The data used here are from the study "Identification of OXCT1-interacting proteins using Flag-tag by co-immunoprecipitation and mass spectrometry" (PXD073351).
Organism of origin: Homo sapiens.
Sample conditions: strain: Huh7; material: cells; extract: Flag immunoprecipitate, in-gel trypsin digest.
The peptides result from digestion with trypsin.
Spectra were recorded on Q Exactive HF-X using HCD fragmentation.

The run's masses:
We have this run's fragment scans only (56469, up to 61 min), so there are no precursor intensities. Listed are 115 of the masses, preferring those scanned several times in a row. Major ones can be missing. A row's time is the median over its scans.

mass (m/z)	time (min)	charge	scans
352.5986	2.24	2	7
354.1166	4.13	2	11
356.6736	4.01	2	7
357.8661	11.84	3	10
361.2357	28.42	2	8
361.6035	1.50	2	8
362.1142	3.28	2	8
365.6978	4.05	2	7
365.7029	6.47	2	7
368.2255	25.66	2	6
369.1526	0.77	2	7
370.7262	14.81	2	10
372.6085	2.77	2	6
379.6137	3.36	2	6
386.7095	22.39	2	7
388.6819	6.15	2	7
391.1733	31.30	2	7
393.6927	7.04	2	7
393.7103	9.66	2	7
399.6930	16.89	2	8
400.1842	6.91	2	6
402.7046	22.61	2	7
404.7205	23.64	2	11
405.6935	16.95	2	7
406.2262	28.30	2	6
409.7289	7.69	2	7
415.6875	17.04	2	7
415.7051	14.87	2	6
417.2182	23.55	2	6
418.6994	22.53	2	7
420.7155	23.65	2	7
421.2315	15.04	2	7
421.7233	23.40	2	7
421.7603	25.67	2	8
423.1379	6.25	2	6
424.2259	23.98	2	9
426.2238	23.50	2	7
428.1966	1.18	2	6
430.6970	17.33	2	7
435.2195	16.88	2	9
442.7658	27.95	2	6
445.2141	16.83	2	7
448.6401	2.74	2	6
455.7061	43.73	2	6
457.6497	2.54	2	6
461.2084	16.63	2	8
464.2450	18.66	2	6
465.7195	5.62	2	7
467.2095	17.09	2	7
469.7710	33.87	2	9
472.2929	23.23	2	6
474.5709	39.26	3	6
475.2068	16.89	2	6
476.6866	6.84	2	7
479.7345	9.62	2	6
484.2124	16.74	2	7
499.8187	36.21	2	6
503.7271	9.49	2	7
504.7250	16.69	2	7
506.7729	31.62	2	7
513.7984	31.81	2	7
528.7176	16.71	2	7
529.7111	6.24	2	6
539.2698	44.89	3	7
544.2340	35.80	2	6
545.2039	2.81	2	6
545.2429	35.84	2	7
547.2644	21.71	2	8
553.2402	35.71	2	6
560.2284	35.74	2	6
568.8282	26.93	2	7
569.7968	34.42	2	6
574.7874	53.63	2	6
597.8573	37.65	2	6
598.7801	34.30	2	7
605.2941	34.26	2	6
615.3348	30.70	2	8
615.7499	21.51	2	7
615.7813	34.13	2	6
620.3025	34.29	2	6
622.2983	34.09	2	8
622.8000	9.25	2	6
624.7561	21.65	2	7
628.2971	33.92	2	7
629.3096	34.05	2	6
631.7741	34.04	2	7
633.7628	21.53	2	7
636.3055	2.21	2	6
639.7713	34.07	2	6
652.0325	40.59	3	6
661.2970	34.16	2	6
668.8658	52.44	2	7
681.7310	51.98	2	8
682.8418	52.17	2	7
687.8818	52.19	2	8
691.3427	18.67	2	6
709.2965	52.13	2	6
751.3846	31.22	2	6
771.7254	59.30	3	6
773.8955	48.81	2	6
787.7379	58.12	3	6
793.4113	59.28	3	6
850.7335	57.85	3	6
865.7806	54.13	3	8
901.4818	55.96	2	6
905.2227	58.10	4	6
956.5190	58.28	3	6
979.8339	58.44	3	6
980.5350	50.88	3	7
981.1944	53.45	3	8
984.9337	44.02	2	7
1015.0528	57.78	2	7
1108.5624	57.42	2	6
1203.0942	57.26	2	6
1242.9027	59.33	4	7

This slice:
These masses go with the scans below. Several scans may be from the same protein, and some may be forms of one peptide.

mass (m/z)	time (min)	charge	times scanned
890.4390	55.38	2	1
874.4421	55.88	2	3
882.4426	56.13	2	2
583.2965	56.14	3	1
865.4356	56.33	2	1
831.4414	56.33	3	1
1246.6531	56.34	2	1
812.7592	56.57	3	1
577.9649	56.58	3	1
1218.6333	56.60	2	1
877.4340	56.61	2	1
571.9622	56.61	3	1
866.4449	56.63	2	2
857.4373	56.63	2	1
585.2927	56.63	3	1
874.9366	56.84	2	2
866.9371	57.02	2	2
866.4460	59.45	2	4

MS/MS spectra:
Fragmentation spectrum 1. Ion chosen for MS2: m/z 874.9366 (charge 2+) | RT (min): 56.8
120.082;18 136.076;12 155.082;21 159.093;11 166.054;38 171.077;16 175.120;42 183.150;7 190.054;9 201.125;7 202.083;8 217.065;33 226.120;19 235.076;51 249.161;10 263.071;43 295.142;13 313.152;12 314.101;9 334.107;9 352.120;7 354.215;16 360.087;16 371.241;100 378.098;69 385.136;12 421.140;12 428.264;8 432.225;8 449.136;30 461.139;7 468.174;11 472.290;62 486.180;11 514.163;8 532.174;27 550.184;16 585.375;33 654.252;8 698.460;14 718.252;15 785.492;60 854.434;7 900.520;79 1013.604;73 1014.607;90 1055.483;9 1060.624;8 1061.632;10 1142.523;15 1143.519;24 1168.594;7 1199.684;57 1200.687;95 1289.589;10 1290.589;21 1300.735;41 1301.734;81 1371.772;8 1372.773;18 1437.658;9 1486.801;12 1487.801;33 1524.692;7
Explained peaks:
mz,ion
159.093,imm. W
175.120,y1
201.125,int SL
235.076,a2
263.071,b2
314.101,b3-CH4SO
334.107,int M[Oxidation]DA
354.215,y3-NH3
360.087,b3-H2O
371.241,y3
378.098,b3
385.136,b4-CH4SO
421.140,a4
449.136,b4
472.290,y4
532.174,b5-H2O
550.184,b5
585.375,y5
698.460,y6
718.252,b6-H2O
785.492,y7
900.520,y8
1013.604,y9
1014.607,y9 isotope
1199.684,y10
1300.735,y11
1371.772,y12
1486.801,y13
Hits: {"N[Deamidated]M[Oxidation]DATWLDSLLTPVR": "very strong"}
Protein: Interferon regulatory factor 1 (IRF1, P10914)

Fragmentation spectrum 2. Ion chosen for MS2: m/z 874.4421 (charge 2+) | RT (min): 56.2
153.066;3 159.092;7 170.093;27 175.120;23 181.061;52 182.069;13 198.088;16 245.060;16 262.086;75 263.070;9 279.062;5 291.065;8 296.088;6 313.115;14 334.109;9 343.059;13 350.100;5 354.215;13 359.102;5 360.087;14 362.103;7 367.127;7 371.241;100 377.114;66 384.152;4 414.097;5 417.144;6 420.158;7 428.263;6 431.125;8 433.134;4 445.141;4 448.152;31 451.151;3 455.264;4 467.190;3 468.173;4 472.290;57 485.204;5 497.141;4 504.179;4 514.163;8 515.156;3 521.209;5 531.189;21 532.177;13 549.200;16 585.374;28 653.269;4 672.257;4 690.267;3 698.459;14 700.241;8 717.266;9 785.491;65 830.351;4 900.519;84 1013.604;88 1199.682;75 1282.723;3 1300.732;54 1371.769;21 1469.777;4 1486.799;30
Compared with scan 1, the neutral mass is about 0.99 Da lighter. Shared peaks include scan 1's y6, y7, y8, y9, y10, y11, y12 and y13. Shifted by that mass: scan 1's b2 to 262.086, b3 to 377.114, b4 to 448.152, b5 to 549.200.
Explained peaks:
mz,ion
159.092,imm. W
175.120,y1
198.088,b2-CH4SO
245.060,b2-NH3
262.086,b2
263.070,int M[Oxidation]D
313.115,b3-CH4SO
334.109,int M[Oxidation]DA
354.215,y3-NH3
359.102,b3-H2O
360.087,b3-NH3
371.241,y3
377.114,b3
384.152,b4-CH4SO
420.158,a4
431.125,b4-NH3
448.152,b4
455.264,y4-NH3
472.290,y4
485.204,b5-CH4SO
521.209,a5
531.189,b5-H2O
532.177,b5-NH3
549.200,b5
585.374,y5
698.459,y6
717.266,b6-H2O
785.491,y7
830.351,b7-H2O
900.519,y8
1013.604,y9
1199.682,y10
1282.723,y11-H2O
1300.732,y11
1371.769,y12
1469.777,y13-NH3
1486.799,y13
Hits: {"NM[Oxidation]DATWLDSLLTPVR": "very strong"}
Protein: Interferon regulatory factor 1 (IRF1, P10914)

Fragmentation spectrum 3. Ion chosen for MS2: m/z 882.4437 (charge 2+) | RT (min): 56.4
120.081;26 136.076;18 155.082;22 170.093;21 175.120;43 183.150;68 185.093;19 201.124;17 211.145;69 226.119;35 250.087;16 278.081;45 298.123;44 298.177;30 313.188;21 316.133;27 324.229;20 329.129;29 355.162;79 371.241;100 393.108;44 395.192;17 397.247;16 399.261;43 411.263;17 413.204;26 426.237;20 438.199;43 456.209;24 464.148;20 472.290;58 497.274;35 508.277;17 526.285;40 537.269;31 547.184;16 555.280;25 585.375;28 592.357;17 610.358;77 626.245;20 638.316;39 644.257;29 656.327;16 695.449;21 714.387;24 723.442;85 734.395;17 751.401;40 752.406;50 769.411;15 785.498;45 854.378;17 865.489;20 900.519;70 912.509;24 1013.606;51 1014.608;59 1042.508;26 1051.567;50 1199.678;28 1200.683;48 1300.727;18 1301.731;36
Against scan 2, this peptide measures about 16.00 Da heavier. Shared peaks include scan 2's y3, y4, y5, y7, y8, y9, y10 and y11. Shifted by that mass: scan 2's b2 to 278.081, b3 to 393.108, b4 to 464.148.
Explained peaks:
mz,ion
175.120,y1
250.087,a2
278.081,b2
298.177,int TPV
371.241,y3
393.108,b3
411.263,int LTPV
464.148,b4
472.290,y4
547.184,b5-H2O
585.375,y5
785.498,y7
900.519,y8
1013.606,y9
1014.608,y9 isotope
1199.678,y10
1300.727,y11
Hits: {"NM[Dioxidation]DATWLDSLLTPVR": "strong"}
Protein: Interferon regulatory factor 1 (IRF1, P10914)

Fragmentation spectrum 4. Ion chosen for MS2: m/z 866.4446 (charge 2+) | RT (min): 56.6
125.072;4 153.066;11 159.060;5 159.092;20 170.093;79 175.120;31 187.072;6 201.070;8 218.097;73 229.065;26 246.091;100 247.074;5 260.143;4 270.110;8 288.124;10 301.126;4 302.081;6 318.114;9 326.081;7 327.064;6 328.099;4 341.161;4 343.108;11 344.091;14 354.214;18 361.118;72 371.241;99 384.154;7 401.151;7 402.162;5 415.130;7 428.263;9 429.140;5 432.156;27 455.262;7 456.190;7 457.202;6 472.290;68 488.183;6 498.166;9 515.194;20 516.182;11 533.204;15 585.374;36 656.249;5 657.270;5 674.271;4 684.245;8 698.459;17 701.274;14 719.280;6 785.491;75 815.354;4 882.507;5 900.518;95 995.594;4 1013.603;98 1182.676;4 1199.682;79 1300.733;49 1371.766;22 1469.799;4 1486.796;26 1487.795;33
Compared with scan 2, the neutral mass is about 15.99 Da lighter. Recurring here: that scan's y6, y7, y8, y9, y10, y11, y12 and y13. Moved by the same mass: that scan's b2 to 246.091, b3 to 361.118, b4 to 432.156, b5 to 533.204.
Explained peaks:
mz,ion
159.092,imm. W
175.120,y1
187.072,int DA
218.097,a2
229.065,b2-NH3
246.091,b2
247.074,int MD
318.114,int MDA
343.108,b3-H2O
344.091,b3-NH3
354.214,y3-NH3
361.118,b3
371.241,y3
415.130,b4-NH3
432.156,b4
455.262,y4-NH3
472.290,y4
515.194,b5-H2O
516.182,b5-NH3
533.204,b5
585.374,y5
698.459,y6
701.274,b6-H2O
719.280,b6
785.491,y7
882.507,y8-H2O
900.518,y8
995.594,y9-H2O
1013.603,y9
1199.682,y10
1300.733,y11
1371.766,y12
1486.796,y13
1487.795,y13 isotope
Hits: {"NMDATWLDSLLTPVR": "very strong"}
Protein: Interferon regulatory factor 1 (IRF1, P10914)

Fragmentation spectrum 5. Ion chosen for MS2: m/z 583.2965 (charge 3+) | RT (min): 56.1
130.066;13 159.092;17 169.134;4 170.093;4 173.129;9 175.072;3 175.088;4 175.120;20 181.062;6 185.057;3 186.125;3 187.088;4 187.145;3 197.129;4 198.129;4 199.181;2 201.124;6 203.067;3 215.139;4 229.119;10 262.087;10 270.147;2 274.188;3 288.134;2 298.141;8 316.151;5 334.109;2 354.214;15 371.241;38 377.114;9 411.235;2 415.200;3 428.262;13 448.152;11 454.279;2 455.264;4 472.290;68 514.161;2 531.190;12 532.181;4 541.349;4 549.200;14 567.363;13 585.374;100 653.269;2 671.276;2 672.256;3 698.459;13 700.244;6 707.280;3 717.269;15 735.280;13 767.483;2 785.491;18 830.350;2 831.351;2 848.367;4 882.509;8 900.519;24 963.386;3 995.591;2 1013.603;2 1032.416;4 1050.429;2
Same neutral mass as scan 2, at another charge and at about the same time. Shared peaks include that scan's y1, y3, y4, y5, y6, y7, y8 and y9.
Explained peaks:
mz,ion
159.092,imm. W
169.134,int PV-CO
173.129,int SL-CO
175.072,int DS-CO
175.120,y1
185.057,int DS-H2O
186.125,y3 2+
187.145,int LT-CO
197.129,int PV
201.124,int SL
203.067,int DS
215.139,int LT
229.119,int LD
262.087,b2
274.188,y2
288.134,int TW
298.141,int LDS-H2O
316.151,int LDS
334.109,int M[Oxidation]DA
354.214,y3-NH3
371.241,y3
377.114,b3
415.200,int WLD
448.152,b4
454.279,y4-H2O
455.264,y4-NH3
472.290,y4
531.190,b5-H2O
549.200,b5
567.363,y5-H2O
585.374,y5
698.459,y6
707.280,a6
717.269,b6-H2O
735.280,b6
767.483,y7-H2O
785.491,y7
830.350,b7-H2O
848.367,b7
882.509,y8-H2O
900.519,y8
963.386,b8
995.591,y9-H2O
1013.603,y9
1032.416,b9-H2O
1050.429,b9
Hits: {"NM[Oxidation]DATWLDSLLTPVR": "very strong"}
Protein: Interferon regulatory factor 1 (IRF1, P10914)

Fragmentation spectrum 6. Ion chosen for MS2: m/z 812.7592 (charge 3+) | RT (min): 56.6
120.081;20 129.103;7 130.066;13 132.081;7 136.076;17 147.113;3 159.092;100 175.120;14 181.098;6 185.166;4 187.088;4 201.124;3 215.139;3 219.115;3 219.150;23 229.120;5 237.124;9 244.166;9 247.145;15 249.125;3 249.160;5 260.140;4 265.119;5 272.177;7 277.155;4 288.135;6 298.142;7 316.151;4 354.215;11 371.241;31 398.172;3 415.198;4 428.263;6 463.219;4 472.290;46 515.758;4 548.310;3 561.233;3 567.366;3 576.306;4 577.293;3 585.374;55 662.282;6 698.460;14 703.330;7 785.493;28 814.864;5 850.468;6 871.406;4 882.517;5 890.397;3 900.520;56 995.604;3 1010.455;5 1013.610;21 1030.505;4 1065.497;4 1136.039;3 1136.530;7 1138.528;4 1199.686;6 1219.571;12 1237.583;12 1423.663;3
Against scan 1, the neutral mass is about 687.40 Da heavier. The peaks in common include scan 1's y3, y4, y5, y6, y7, y8, y9 and y10. Moved by the same mass: scan 1's b3 to 1065.497 (b9 here), b4 to 1136.530 (b10 here), b5 to 1237.583 (b11 here).
Explained peaks:
mz,ion
120.081,imm. F
159.092,imm. W
175.120,y1
201.124,int SL
215.139,int LT
219.150,a2
229.120,int DL
247.145,b2
249.125,int FT
260.140,int TW-CO
288.135,int TW
298.142,int LDS-H2O
316.151,int LDS
354.215,y3-NH3
371.241,y3
415.198,int WLD
463.219,b4
472.290,y4
548.310,a5
567.366,y5-H2O
576.306,b5
585.374,y5
698.460,y6
703.330,b12-H2O 2+
785.493,y7
882.517,y8-H2O
900.520,y8
1013.610,y9
1065.497,b9
1136.530,b10
1199.686,y10
1219.571,b11-H2O
1237.583,b11
1423.663,b12
Hits: {"VFTDLKN[Deamidated]MDATWLDSLLTPVR": "strong"}
Protein: Interferon regulatory factor 1 (IRF1, P10914)

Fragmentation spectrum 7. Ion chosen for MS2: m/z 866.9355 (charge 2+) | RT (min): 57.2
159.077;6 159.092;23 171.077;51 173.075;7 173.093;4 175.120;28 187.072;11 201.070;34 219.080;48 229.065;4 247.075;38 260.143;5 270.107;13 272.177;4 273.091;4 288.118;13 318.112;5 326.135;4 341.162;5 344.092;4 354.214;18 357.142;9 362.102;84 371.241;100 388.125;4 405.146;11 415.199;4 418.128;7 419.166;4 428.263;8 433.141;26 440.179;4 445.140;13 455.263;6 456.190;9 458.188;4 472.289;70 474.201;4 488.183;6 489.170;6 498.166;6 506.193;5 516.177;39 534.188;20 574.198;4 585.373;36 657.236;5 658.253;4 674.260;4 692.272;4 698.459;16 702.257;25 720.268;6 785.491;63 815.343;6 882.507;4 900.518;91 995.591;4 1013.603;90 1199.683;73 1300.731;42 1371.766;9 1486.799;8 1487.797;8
Relative to scan 4, the neutral mass is about 0.98 Da heavier. The peaks in common include scan 4's y6, y7, y8, y9, y10, y11, y12 and y13. Shifted by that mass: scan 4's b2 to 247.075, b3 to 362.102, b4 to 433.141, b5 to 534.188, b6 to 720.268.
Explained peaks:
mz,ion
159.077,int DA-CO
159.092,imm. W
173.093,int AT
175.120,y1
187.072,int DA
219.080,a2
229.065,b2-H2O
247.075,b2
288.118,int DAT
318.112,int MDA
344.092,b3-H2O
354.214,y3-NH3
362.102,b3
371.241,y3
405.146,a4
415.199,int WLD
433.141,b4
455.263,y4-NH3
472.289,y4
474.201,int DATW
506.193,a5
516.177,b5-H2O
534.188,b5
585.373,y5
692.272,a6
698.459,y6
702.257,b6-H2O
720.268,b6
785.491,y7
815.343,b7-H2O
882.507,y8-H2O
900.518,y8
995.591,y9-H2O
1013.603,y9
1199.683,y10
1300.731,y11
1371.766,y12
1486.799,y13
1487.797,y13 isotope
Hits: {"N[Deamidated]MDATWLDSLLTPVR": "very strong"}
Protein: Interferon regulatory factor 1 (IRF1, P10914)

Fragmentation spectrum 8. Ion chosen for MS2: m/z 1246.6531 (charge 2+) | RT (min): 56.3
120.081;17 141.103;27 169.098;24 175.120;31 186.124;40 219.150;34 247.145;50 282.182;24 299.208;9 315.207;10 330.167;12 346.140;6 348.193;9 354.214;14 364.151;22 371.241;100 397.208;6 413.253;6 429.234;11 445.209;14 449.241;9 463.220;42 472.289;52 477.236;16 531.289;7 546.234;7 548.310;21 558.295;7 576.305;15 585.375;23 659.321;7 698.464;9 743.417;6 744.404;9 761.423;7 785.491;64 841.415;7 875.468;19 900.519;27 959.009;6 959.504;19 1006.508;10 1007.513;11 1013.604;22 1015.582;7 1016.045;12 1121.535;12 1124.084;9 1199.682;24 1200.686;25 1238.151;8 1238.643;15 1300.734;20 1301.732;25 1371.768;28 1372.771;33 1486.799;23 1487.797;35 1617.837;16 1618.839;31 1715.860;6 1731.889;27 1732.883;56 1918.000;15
Relative to scan 6, the neutral mass is about 56.04 Da heavier. Shared peaks include that scan's y3, y4, y5, y6, y7, y8, y9 and y10. Moved by the same mass: scan 6's b9 to 1121.535.
Explained peaks:
mz,ion
120.081,imm. F
175.120,y1
219.150,a2
247.145,b2
299.208,int LK[Carbamidomethyl]
330.167,int TDL
346.140,int FTD-H2O
348.193,b3
354.214,y3-NH3
364.151,int FTD
371.241,y3
413.253,int LK[Carbamidomethyl]N
429.234,int LDSL
445.209,b4-H2O
463.220,b4
472.289,y4
477.236,int FTDL
546.234,int K[Carbamidomethyl]NMD
548.310,a5
558.295,b5-H2O
576.305,b5
585.375,y5
698.464,y6
743.417,b6-H2O
761.423,b6
785.491,y7
875.468,b7
900.519,y8
959.009,y16 2+
1006.508,b8
1007.513,b8 isotope
1013.604,y9
1121.535,b9
1199.682,y10
1200.686,y10 isotope
1300.734,y11
1301.732,y11 isotope
1371.768,y12
1372.771,y12 isotope
1486.799,y13
1487.797,y13 isotope
1617.837,y14
1618.839,y14 isotope
1731.889,y15
1732.883,y15 isotope
Hits: {"VFTDLK[Carbamidomethyl]NMDATWLDSLLTPVR": "strong"}
Protein: Interferon regulatory factor 1 (IRF1, P10914)

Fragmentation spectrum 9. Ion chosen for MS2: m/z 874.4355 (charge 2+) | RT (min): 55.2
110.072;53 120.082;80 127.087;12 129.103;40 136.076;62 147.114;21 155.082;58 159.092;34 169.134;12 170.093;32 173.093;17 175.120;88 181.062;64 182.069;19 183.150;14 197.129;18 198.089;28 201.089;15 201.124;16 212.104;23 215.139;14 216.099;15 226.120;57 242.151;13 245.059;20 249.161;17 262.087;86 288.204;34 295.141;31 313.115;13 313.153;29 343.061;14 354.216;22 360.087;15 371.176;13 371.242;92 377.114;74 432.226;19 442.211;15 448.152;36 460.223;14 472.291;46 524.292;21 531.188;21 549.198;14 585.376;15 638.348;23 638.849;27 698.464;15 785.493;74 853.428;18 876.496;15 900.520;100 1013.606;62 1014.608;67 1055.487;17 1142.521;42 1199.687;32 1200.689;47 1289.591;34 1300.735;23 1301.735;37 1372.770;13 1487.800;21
Same neutral mass as scan 5, in a different charge state. Recurring here: that scan's y1, y3, y4, y5, y6, y7, y8 and y9.
Explained peaks:
mz,ion
155.082,int AT-H2O
159.092,imm. W
169.134,int PV-CO
173.093,int AT
175.120,y1
197.129,int PV
198.089,b2-CH4SO
201.124,int SL
215.139,int LT
245.059,b2-NH3
262.087,b2
313.115,b3-CH4SO
354.216,y3-NH3
360.087,b3-NH3
371.242,y3
377.114,b3
448.152,b4
472.291,y4
531.188,b5-H2O
549.198,b5
585.376,y5
698.464,y6
785.493,y7
900.520,y8
1013.606,y9
1014.608,y9 isotope
1199.687,y10
1200.689,y10 isotope
1300.735,y11
1301.735,y11 isotope
Hits: {"NM[Oxidation]DATWLDSLLTPVR": "strong"}
Protein: Interferon regulatory factor 1 (IRF1, P10914)

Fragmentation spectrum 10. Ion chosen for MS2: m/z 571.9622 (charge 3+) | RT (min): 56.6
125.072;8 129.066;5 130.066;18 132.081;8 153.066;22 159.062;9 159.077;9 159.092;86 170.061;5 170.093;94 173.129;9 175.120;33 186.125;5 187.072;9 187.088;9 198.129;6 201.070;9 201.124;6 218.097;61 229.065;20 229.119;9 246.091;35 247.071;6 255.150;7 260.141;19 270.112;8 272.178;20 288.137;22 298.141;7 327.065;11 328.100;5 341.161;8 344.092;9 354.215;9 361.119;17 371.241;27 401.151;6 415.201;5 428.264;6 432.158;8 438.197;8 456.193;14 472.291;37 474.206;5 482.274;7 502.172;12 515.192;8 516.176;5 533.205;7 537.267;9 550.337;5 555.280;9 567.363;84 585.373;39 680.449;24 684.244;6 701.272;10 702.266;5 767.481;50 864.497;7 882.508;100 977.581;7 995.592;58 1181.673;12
Explained peaks: none made
Hits: unassigned

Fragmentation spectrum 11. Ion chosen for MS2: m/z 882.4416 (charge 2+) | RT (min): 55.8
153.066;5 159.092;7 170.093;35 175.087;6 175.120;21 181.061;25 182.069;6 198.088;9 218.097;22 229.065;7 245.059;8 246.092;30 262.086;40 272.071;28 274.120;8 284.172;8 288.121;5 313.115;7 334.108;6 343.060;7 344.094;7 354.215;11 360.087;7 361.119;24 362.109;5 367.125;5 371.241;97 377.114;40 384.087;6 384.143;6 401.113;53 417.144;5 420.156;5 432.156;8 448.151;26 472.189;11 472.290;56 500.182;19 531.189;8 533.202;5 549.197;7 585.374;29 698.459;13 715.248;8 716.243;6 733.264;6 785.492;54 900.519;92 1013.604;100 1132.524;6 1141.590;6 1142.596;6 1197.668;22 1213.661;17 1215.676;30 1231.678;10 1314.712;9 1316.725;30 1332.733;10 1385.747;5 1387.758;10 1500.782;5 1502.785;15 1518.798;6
Against scan 2, the neutral mass is about 16.00 Da heavier. The peaks in common include that scan's y1, y3, y4, y5, y6, y7, y8 and y9. Shifted by that mass: scan 2's y10 to 1215.676, y11 to 1316.725, y12 to 1387.758, y13 to 1502.785.
Explained peaks:
mz,ion
159.092,imm. W
175.120,y1
198.088,b2-CH4SO
245.059,b2-NH3
262.086,b2
288.121,int DAT
313.115,b3-CH4SO
334.108,int M[Oxidation]DA
354.215,y3-NH3
360.087,b3-NH3
371.241,y3
377.114,b3
420.156,a4
448.151,b4
472.290,y4
531.189,b5-H2O
549.197,b5
585.374,y5
698.459,y6
733.264,b6-H2O
785.492,y7
900.519,y8
1013.604,y9
1197.668,y10-H2O
1215.676,y10
1316.725,y11
1387.758,y12
1502.785,y13
Hits: {"NM[Oxidation]DATW[Oxidation]LDSLLTPVR": "strong"}
Protein: Interferon regulatory factor 1 (IRF1, P10914)

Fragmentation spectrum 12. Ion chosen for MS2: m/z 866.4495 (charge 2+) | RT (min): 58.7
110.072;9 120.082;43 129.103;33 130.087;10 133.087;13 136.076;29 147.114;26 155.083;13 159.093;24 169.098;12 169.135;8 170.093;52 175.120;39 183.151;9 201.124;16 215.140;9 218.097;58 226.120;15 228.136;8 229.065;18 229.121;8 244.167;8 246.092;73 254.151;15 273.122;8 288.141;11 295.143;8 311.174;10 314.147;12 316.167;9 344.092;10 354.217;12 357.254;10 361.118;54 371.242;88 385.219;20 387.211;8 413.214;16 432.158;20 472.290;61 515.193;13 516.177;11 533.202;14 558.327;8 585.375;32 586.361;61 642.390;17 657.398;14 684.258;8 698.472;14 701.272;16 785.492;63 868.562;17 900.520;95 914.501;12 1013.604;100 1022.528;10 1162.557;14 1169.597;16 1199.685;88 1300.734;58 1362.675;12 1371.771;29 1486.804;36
The same precursor as scan 4, but 2 min later. The peaks in common include that scan's y5, y7, y8, y9, y10, y11, y12 and y13.
Explained peaks:
mz,ion
159.093,imm. W
175.120,y1
201.124,int SL
215.140,int LT
218.097,a2
229.065,b2-NH3
229.121,int LD
246.092,b2
344.092,b3-NH3
354.217,y3-NH3
361.118,b3
371.242,y3
432.158,b4
472.290,y4
515.193,b5-H2O
516.177,b5-NH3
533.202,b5
585.375,y5
701.272,b6-H2O
785.492,y7
900.520,y8
1013.604,y9
1199.685,y10
1300.734,y11
1371.771,y12
1486.804,y13
Hits: {"NMDATWLDSLLTPVR": "very strong"}
Protein: Interferon regulatory factor 1 (IRF1, P10914)

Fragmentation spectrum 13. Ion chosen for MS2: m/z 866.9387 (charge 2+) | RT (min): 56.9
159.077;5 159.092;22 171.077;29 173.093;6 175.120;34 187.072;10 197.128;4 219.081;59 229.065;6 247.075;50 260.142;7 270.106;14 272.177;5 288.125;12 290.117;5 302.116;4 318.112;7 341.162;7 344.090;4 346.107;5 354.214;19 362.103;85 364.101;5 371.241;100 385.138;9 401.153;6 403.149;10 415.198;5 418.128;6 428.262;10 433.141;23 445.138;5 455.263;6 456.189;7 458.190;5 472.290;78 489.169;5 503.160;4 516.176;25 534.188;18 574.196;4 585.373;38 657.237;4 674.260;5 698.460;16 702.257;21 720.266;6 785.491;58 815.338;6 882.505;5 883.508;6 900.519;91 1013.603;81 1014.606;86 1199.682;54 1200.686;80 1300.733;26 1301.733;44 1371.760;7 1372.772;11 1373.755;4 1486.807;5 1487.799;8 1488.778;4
The same precursor as scan 7 and at about the same time. Shared peaks include that scan's y6, y7, y8, y9, y10, y11, y12 and y13.
Explained peaks:
mz,ion
159.077,int DA-CO
159.092,imm. W
173.093,int AT
175.120,y1
187.072,int DA
197.128,int PV
219.081,a2
229.065,b2-H2O
247.075,b2
318.112,int MDA
344.090,b3-H2O
354.214,y3-NH3
362.103,b3
371.241,y3
415.198,int WLD
433.141,b4
455.263,y4-NH3
472.290,y4
516.176,b5-H2O
534.188,b5
585.373,y5
698.460,y6
702.257,b6-H2O
720.266,b6
785.491,y7
815.338,b7-H2O
882.505,y8-H2O
900.519,y8
1013.603,y9
1014.606,y9 isotope
1199.682,y10
1200.686,y10 isotope
1300.733,y11
1371.760,y12
1486.807,y13
1487.799,y13 isotope
Hits: {"N[Deamidated]MDATWLDSLLTPVR": "very strong"}
Protein: Interferon regulatory factor 1 (IRF1, P10914)

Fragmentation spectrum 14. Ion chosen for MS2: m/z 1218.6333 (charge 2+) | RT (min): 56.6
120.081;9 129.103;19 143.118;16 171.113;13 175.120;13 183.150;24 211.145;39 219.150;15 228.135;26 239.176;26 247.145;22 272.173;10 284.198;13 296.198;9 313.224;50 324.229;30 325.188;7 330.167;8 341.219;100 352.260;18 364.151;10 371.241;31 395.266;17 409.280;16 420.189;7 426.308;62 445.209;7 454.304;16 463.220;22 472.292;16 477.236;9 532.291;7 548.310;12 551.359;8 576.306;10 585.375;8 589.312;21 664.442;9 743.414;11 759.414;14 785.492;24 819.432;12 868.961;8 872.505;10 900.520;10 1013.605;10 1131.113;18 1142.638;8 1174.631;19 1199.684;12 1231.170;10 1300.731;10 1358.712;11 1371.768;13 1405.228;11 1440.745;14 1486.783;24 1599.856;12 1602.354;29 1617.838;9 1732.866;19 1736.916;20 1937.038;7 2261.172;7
The same neutral mass as scan 6, in a different charge state and at about the same time. Shared peaks include that scan's y1, y3, y4, y5, y7, y8, y9 and y10.
Explained peaks:
mz,ion
120.081,imm. F
175.120,y1
219.150,a2
247.145,b2
330.167,int TDL
364.151,int FTD
371.241,y3
445.209,b4-H2O
463.220,b4
472.292,y4
477.236,int FTDL
548.310,a5
576.306,b5
585.375,y5
785.492,y7
819.432,b7
900.520,y8
1013.605,y9
1199.684,y10
1300.731,y11
1371.768,y12
1617.838,y14
1732.866,y15
Hits: {"VFTDLKN[Deamidated]MDATWLDSLLTPVR": "very strong"}
Protein: Interferon regulatory factor 1 (IRF1, P10914)

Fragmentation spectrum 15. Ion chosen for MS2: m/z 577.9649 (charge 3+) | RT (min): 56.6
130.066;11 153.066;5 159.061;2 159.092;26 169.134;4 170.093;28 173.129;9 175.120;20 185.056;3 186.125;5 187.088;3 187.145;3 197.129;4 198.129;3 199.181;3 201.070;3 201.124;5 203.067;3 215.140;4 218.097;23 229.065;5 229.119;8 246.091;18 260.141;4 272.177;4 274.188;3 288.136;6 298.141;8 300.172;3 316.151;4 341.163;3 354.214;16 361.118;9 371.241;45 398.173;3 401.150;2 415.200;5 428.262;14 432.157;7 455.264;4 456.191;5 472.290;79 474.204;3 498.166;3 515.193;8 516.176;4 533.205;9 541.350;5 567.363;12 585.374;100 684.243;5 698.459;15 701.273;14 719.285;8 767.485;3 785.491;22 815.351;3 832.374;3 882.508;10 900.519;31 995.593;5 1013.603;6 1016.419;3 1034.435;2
Same neutral mass as scan 4, in a different charge state and at about the same time. The peaks in common include scan 4's y1, y3, y4, y5, y6, y7, y8 and y9.
Explained peaks:
mz,ion
159.092,imm. W
169.134,int PV-CO
173.129,int SL-CO
175.120,y1
185.056,int DS-H2O
186.125,y3 2+
187.145,int LT-CO
197.129,int PV
201.124,int SL
203.067,int DS
215.140,int LT
218.097,a2
229.065,b2-NH3
229.119,int LD
246.091,b2
260.141,int TW-CO
272.177,int WL-CO
274.188,y2
288.136,int TW
298.141,int LDS-H2O
300.172,int WL
316.151,int LDS
354.214,y3-NH3
361.118,b3
371.241,y3
415.200,int WLD
432.157,b4
455.264,y4-NH3
472.290,y4
515.193,b5-H2O
516.176,b5-NH3
533.205,b5
567.363,y5-H2O
585.374,y5
698.459,y6
701.273,b6-H2O
719.285,b6
767.485,y7-H2O
785.491,y7
832.374,b7
882.508,y8-H2O
900.519,y8
995.593,y9-H2O
1013.603,y9
1016.419,b9-H2O
1034.435,b9
Hits: {"NMDATWLDSLLTPVR": "very strong"}
Protein: Interferon regulatory factor 1 (IRF1, P10914)

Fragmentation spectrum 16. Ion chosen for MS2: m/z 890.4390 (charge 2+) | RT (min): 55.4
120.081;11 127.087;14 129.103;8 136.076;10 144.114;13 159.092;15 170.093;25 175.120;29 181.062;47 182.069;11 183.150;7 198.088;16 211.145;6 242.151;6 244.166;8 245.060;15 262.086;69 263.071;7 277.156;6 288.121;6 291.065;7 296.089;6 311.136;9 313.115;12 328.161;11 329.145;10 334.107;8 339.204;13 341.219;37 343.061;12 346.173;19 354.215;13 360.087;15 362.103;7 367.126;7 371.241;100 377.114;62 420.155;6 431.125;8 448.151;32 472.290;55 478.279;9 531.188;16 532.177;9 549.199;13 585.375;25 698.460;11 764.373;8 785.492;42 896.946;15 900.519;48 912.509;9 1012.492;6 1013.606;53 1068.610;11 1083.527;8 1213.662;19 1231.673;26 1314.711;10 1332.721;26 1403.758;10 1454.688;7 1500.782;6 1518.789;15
Compared with scan 3, the neutral mass is about 15.99 Da heavier. Recurring here: scan 3's y1, y3, y4, y5, y7, y8 and y9.
Explained peaks:
mz,ion
159.092,imm. W
175.120,y1
198.088,b2-CH4SO
245.060,b2-NH3
262.086,b2
263.071,int M[Oxidation]D
288.121,int DAT
313.115,b3-CH4SO
334.107,int M[Oxidation]DA
354.215,y3-NH3
360.087,b3-NH3
371.241,y3
377.114,b3
420.155,a4
431.125,b4-NH3
448.151,b4
472.290,y4
531.188,b5-H2O
532.177,b5-NH3
549.199,b5
585.375,y5
698.460,y6
785.492,y7
900.519,y8
1013.606,y9
1213.662,y10-H2O
1231.673,y10
1314.711,y11-H2O
1332.721,y11
1403.758,y12
1500.782,y13-H2O
1518.789,y13
Hits: {"NM[Oxidation]DATW[Dioxidation]LDSLLTPVR": "strong"}
Protein: Interferon regulatory factor 1 (IRF1, P10914)

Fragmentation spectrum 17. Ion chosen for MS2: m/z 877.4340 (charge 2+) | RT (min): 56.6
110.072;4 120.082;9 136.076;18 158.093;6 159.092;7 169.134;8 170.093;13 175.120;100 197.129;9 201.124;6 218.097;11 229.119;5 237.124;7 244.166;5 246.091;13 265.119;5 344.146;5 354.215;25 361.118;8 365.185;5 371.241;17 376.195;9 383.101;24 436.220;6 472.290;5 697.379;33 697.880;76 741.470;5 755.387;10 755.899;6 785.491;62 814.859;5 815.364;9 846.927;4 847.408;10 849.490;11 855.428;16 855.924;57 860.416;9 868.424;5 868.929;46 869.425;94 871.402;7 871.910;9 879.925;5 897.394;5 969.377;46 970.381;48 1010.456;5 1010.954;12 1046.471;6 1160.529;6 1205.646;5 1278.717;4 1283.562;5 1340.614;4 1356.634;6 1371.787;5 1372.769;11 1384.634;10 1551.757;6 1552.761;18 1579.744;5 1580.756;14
Explained peaks:
mz,ion
158.093,y1-NH3
159.092,imm. W
175.120,y1
218.097,a2
246.091,b2
354.215,y3-NH3
371.241,y3
383.101,b3
472.290,y4
785.491,y7
868.424,parent-H2O 2+
868.929,parent-NH3 2+
869.425,parent-NH3 2+ isotope
969.377,b8
970.381,b8 isotope
1551.757,a14
1579.744,b14
Hits: {"NMDATWLDSLLTPVR plus a sodium ion in place of a proton (+21.982 Da), site not determined": "weak"}
Protein: Interferon regulatory factor 1 (IRF1, P10914), if the peptide is right

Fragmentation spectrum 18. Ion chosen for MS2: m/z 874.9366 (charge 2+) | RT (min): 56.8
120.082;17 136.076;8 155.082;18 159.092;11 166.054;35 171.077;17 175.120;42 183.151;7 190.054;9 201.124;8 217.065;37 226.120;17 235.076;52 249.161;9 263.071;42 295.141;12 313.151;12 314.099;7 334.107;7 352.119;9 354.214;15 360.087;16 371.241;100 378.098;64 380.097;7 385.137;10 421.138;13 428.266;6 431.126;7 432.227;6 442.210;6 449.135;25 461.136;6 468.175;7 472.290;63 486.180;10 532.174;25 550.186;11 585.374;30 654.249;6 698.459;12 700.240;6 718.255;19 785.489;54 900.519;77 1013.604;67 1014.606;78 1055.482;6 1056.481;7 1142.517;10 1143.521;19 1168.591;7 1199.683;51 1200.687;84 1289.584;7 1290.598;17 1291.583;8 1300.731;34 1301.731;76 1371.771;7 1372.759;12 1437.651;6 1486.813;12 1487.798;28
Same precursor as scan 1 and at about the same time. The peaks in common include that scan's y5, y6, y7, y8, y9, y10, y11 and y12.
Explained peaks:
mz,ion
159.092,imm. W
175.120,y1
201.124,int SL
235.076,a2
263.071,b2
314.099,b3-CH4SO
334.107,int M[Oxidation]DA
354.214,y3-NH3
360.087,b3-H2O
371.241,y3
378.098,b3
385.137,b4-CH4SO
421.138,a4
431.126,b4-H2O
449.135,b4
472.290,y4
532.174,b5-H2O
550.186,b5
585.374,y5
698.459,y6
718.255,b6-H2O
785.489,y7
900.519,y8
1013.604,y9
1014.606,y9 isotope
1199.683,y10
1300.731,y11
1371.771,y12
Hits: {"N[Deamidated]M[Oxidation]DATWLDSLLTPVR": "very strong"}
Protein: Interferon regulatory factor 1 (IRF1, P10914)

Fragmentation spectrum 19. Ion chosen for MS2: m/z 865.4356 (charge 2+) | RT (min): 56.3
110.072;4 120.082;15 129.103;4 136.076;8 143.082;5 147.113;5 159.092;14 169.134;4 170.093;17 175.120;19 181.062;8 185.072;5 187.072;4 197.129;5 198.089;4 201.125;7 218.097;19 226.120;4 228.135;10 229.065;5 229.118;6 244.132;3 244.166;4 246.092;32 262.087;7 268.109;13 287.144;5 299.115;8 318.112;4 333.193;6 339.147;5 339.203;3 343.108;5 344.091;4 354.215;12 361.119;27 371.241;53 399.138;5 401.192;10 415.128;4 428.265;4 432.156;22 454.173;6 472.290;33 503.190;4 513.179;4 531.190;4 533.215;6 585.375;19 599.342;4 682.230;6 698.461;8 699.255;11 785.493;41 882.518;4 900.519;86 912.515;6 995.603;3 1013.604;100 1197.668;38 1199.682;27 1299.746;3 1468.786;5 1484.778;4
Explained peaks:
mz,ion
159.092,imm. W
169.134,int PV-CO
175.120,y1
197.129,int PV
198.089,b2-CH4SO
201.125,int SL
229.118,int LD
262.087,b2
354.215,y3-NH3
371.241,y3
472.290,y4
513.179,b5-H2O
531.190,b5
585.375,y5
698.461,y6
699.255,b6-H2O
785.493,y7
900.519,y8
995.603,y9-H2O
1013.604,y9
1199.682,y10
1468.786,y13
Hits: {"NM[Oxidation]D[Dehydrated]ATWLDSLLTPVR": "weak", "NM[Oxidation]DAT[Dehydrated]WLDSLLTPVR": "weak"}
The peaks do not settle the modification site.
Protein: Interferon regulatory factor 1 (IRF1, P10914)

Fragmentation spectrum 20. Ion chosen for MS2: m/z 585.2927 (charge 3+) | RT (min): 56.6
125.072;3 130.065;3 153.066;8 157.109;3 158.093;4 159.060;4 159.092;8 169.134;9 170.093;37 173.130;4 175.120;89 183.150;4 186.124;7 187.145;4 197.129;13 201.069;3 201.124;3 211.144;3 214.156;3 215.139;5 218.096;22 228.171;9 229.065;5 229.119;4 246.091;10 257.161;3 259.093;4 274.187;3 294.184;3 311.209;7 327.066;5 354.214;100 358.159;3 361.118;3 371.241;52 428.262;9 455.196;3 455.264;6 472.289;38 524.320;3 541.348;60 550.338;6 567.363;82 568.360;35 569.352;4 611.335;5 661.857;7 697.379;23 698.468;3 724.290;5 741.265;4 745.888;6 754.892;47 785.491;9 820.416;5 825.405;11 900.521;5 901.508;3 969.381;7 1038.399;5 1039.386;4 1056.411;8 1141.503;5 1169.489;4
Explained peaks: none made
Hits: unknown

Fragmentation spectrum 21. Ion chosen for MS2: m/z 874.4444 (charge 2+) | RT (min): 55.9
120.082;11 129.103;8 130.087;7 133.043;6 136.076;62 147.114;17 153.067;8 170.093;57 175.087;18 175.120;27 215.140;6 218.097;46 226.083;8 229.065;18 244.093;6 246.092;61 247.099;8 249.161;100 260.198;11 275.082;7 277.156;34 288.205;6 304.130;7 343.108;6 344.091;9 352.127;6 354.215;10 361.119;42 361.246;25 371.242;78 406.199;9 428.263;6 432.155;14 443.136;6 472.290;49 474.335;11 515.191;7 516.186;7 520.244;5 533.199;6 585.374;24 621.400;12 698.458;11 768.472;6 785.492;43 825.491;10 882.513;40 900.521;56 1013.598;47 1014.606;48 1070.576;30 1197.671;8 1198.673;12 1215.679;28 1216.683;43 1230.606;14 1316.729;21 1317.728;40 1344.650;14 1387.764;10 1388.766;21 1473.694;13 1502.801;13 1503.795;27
The same precursor as scan 2 and at about the same time. A modification may sit on another residue here, which would move the fragments between the two sites. Shared peaks include scan 2's y1, y3, y4, y5, y6, y7, y8 and y9.
Explained peaks:
mz,ion
175.120,y1
215.140,int LT
218.097,a2
229.065,b2-NH3
246.092,b2
304.130,int TW[Oxidation]
343.108,b3-H2O
344.091,b3-NH3
354.215,y3-NH3
361.119,b3
371.242,y3
432.155,b4
472.290,y4
515.191,b5-H2O
533.199,b5
585.374,y5
698.458,y6
768.472,y7-NH3
785.492,y7
882.513,y8-H2O
900.521,y8
1013.598,y9
1014.606,y9 isotope
1197.671,y10-H2O
1215.679,y10
1316.729,y11
1387.764,y12
1502.801,y13
Hits: {"NMDATW[Oxidation]LDSLLTPVR": "strong"}
Protein: Interferon regulatory factor 1 (IRF1, P10914)

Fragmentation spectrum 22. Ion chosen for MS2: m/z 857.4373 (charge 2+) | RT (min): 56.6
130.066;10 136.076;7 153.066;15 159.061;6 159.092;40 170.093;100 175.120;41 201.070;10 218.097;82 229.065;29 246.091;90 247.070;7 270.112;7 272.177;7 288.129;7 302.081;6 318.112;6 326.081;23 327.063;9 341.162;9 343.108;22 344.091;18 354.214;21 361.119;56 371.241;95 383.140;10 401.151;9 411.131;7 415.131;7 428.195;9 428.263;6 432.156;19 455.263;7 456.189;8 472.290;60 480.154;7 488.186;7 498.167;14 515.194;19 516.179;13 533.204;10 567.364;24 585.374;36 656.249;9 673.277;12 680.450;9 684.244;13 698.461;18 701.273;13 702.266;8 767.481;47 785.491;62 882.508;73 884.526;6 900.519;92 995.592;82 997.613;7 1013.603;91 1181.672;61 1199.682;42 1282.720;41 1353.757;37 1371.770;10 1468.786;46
Explained peaks:
mz,ion
159.092,imm. W
175.120,y1
218.097,a2
229.065,b2-NH3
246.091,b2
270.112,int DAT[Dehydrated]
318.112,int MDA
341.162,int AT[Dehydrated]W
343.108,b3-H2O
344.091,b3-NH3
354.214,y3-NH3
361.119,b3
371.241,y3
401.151,int MDAT[Dehydrated]
415.131,b4-NH3
432.156,b4
455.263,y4-NH3
456.189,int DAT[Dehydrated]W
472.290,y4
498.167,b5-NH3
515.194,b5
567.364,y5-H2O
585.374,y5
673.277,a6
680.450,y6-H2O
684.244,b6-NH3
698.461,y6
701.273,b6
767.481,y7-H2O
785.491,y7
882.508,y8-H2O
900.519,y8
995.592,y9-H2O
1013.603,y9
1181.672,y10-H2O
1199.682,y10
1282.720,y11
1353.757,y12
1468.786,y13
Hits: {"NMDAT[Dehydrated]WLDSLLTPVR": "very weak", "NMDATWLDS[Dehydrated]LLTPVR": "very weak", "NMDATWLD[Dehydrated]SLLTPVR": "very weak"}
The peaks do not settle the modification site.
Protein: Interferon regulatory factor 1 (IRF1, P10914)

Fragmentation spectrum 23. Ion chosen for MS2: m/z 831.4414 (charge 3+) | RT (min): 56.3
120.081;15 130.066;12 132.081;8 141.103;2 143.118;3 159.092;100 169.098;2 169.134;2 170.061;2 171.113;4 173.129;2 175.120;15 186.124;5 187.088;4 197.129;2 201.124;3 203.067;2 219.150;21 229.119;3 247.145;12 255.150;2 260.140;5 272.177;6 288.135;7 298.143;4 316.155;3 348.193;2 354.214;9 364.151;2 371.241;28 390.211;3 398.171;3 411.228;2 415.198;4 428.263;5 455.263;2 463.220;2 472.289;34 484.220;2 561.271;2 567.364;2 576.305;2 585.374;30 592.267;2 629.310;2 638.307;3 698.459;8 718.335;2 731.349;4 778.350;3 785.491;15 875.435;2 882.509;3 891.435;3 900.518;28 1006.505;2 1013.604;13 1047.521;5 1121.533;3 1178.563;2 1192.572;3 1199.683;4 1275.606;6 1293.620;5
Same neutral mass as scan 8, at another charge and at about the same time. Recurring here: that scan's y3, y4, y5, y6, y7, y8, y9 and y10.
Explained peaks:
mz,ion
120.081,imm. F
159.092,imm. W
169.134,int PV-CO
173.129,int SL-CO
175.120,y1
186.124,y3 2+
197.129,int PV
201.124,int SL
203.067,int DS
219.150,a2
229.119,int DL
247.145,b2
260.140,int TW-CO
288.135,int TW
348.193,b3
354.214,y3-NH3
364.151,int FTD
371.241,y3
415.198,int WLD
455.263,y4-NH3
463.220,b4
472.289,y4
561.271,b9 2+
567.364,y5-H2O
576.305,b5
585.374,y5
638.307,b11-H2O 2+
698.459,y6
731.349,b12-H2O 2+
785.491,y7
882.509,y8-H2O
900.518,y8
1006.505,b8
1013.604,y9
1121.533,b9
1192.572,b10
1199.683,y10
1275.606,b11-H2O
1293.620,b11
Hits: {"VFTDLK[Carbamidomethyl]NMDATWLDSLLTPVR": "moderate", "VFTDLKNM[Carbamidomethyl]DATWLDSLLTPVR": "very weak"}
The peaks do not settle the modification site.
Protein: Interferon regulatory factor 1 (IRF1, P10914), if the peptide is right

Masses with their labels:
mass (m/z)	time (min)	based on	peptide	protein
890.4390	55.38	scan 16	NM[Oxidation]DATW[Dioxidation]LDSLLTPVR	IRF1
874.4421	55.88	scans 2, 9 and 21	NM[Oxidation]DATWLDSLLTPVR	IRF1
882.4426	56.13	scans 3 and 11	NM[Oxidation]DATW[Oxidation]LDSLLTPVR	IRF1
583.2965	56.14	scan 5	NM[Oxidation]DATWLDSLLTPVR	IRF1
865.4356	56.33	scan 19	NM[Oxidation]D[Dehydrated]ATWLDSLLTPVR (site uncertain)	IRF1
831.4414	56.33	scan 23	VFTDLK[Carbamidomethyl]NMDATWLDSLLTPVR (uncertain)	IRF1, if the peptide is right
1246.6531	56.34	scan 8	VFTDLK[Carbamidomethyl]NMDATWLDSLLTPVR	IRF1
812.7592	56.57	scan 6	VFTDLKN[Deamidated]MDATWLDSLLTPVR	IRF1
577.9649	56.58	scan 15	NMDATWLDSLLTPVR	IRF1
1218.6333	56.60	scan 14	VFTDLKN[Deamidated]MDATWLDSLLTPVR	IRF1
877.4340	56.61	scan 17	NMDATWLDSLLTPVR with a sodium ion in place of a proton (+21.982 Da) (unlocalised) (only a guess)	IRF1, if the peptide is right
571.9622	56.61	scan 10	unlabelled	-
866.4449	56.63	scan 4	NMDATWLDSLLTPVR	IRF1
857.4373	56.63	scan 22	NMDAT[Dehydrated]WLDSLLTPVR (site uncertain)	IRF1
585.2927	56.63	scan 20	unlabelled	-
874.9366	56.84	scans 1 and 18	N[Deamidated]M[Oxidation]DATWLDSLLTPVR	IRF1
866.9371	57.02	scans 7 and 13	N[Deamidated]MDATWLDSLLTPVR	IRF1
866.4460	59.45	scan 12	NMDATWLDSLLTPVR	IRF1

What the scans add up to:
- Scans 1, 2, 3, 4, 5, 6, 7, 8, 9, 11, 12, 13, 14, 15, 16, 18, 19, 21 and 22: 2 peptides of Interferon regulatory factor 1 (IRF1, P10914). These scans cover residues 294-314 of its 325 residues. Scans 17 and 23 may belong here too.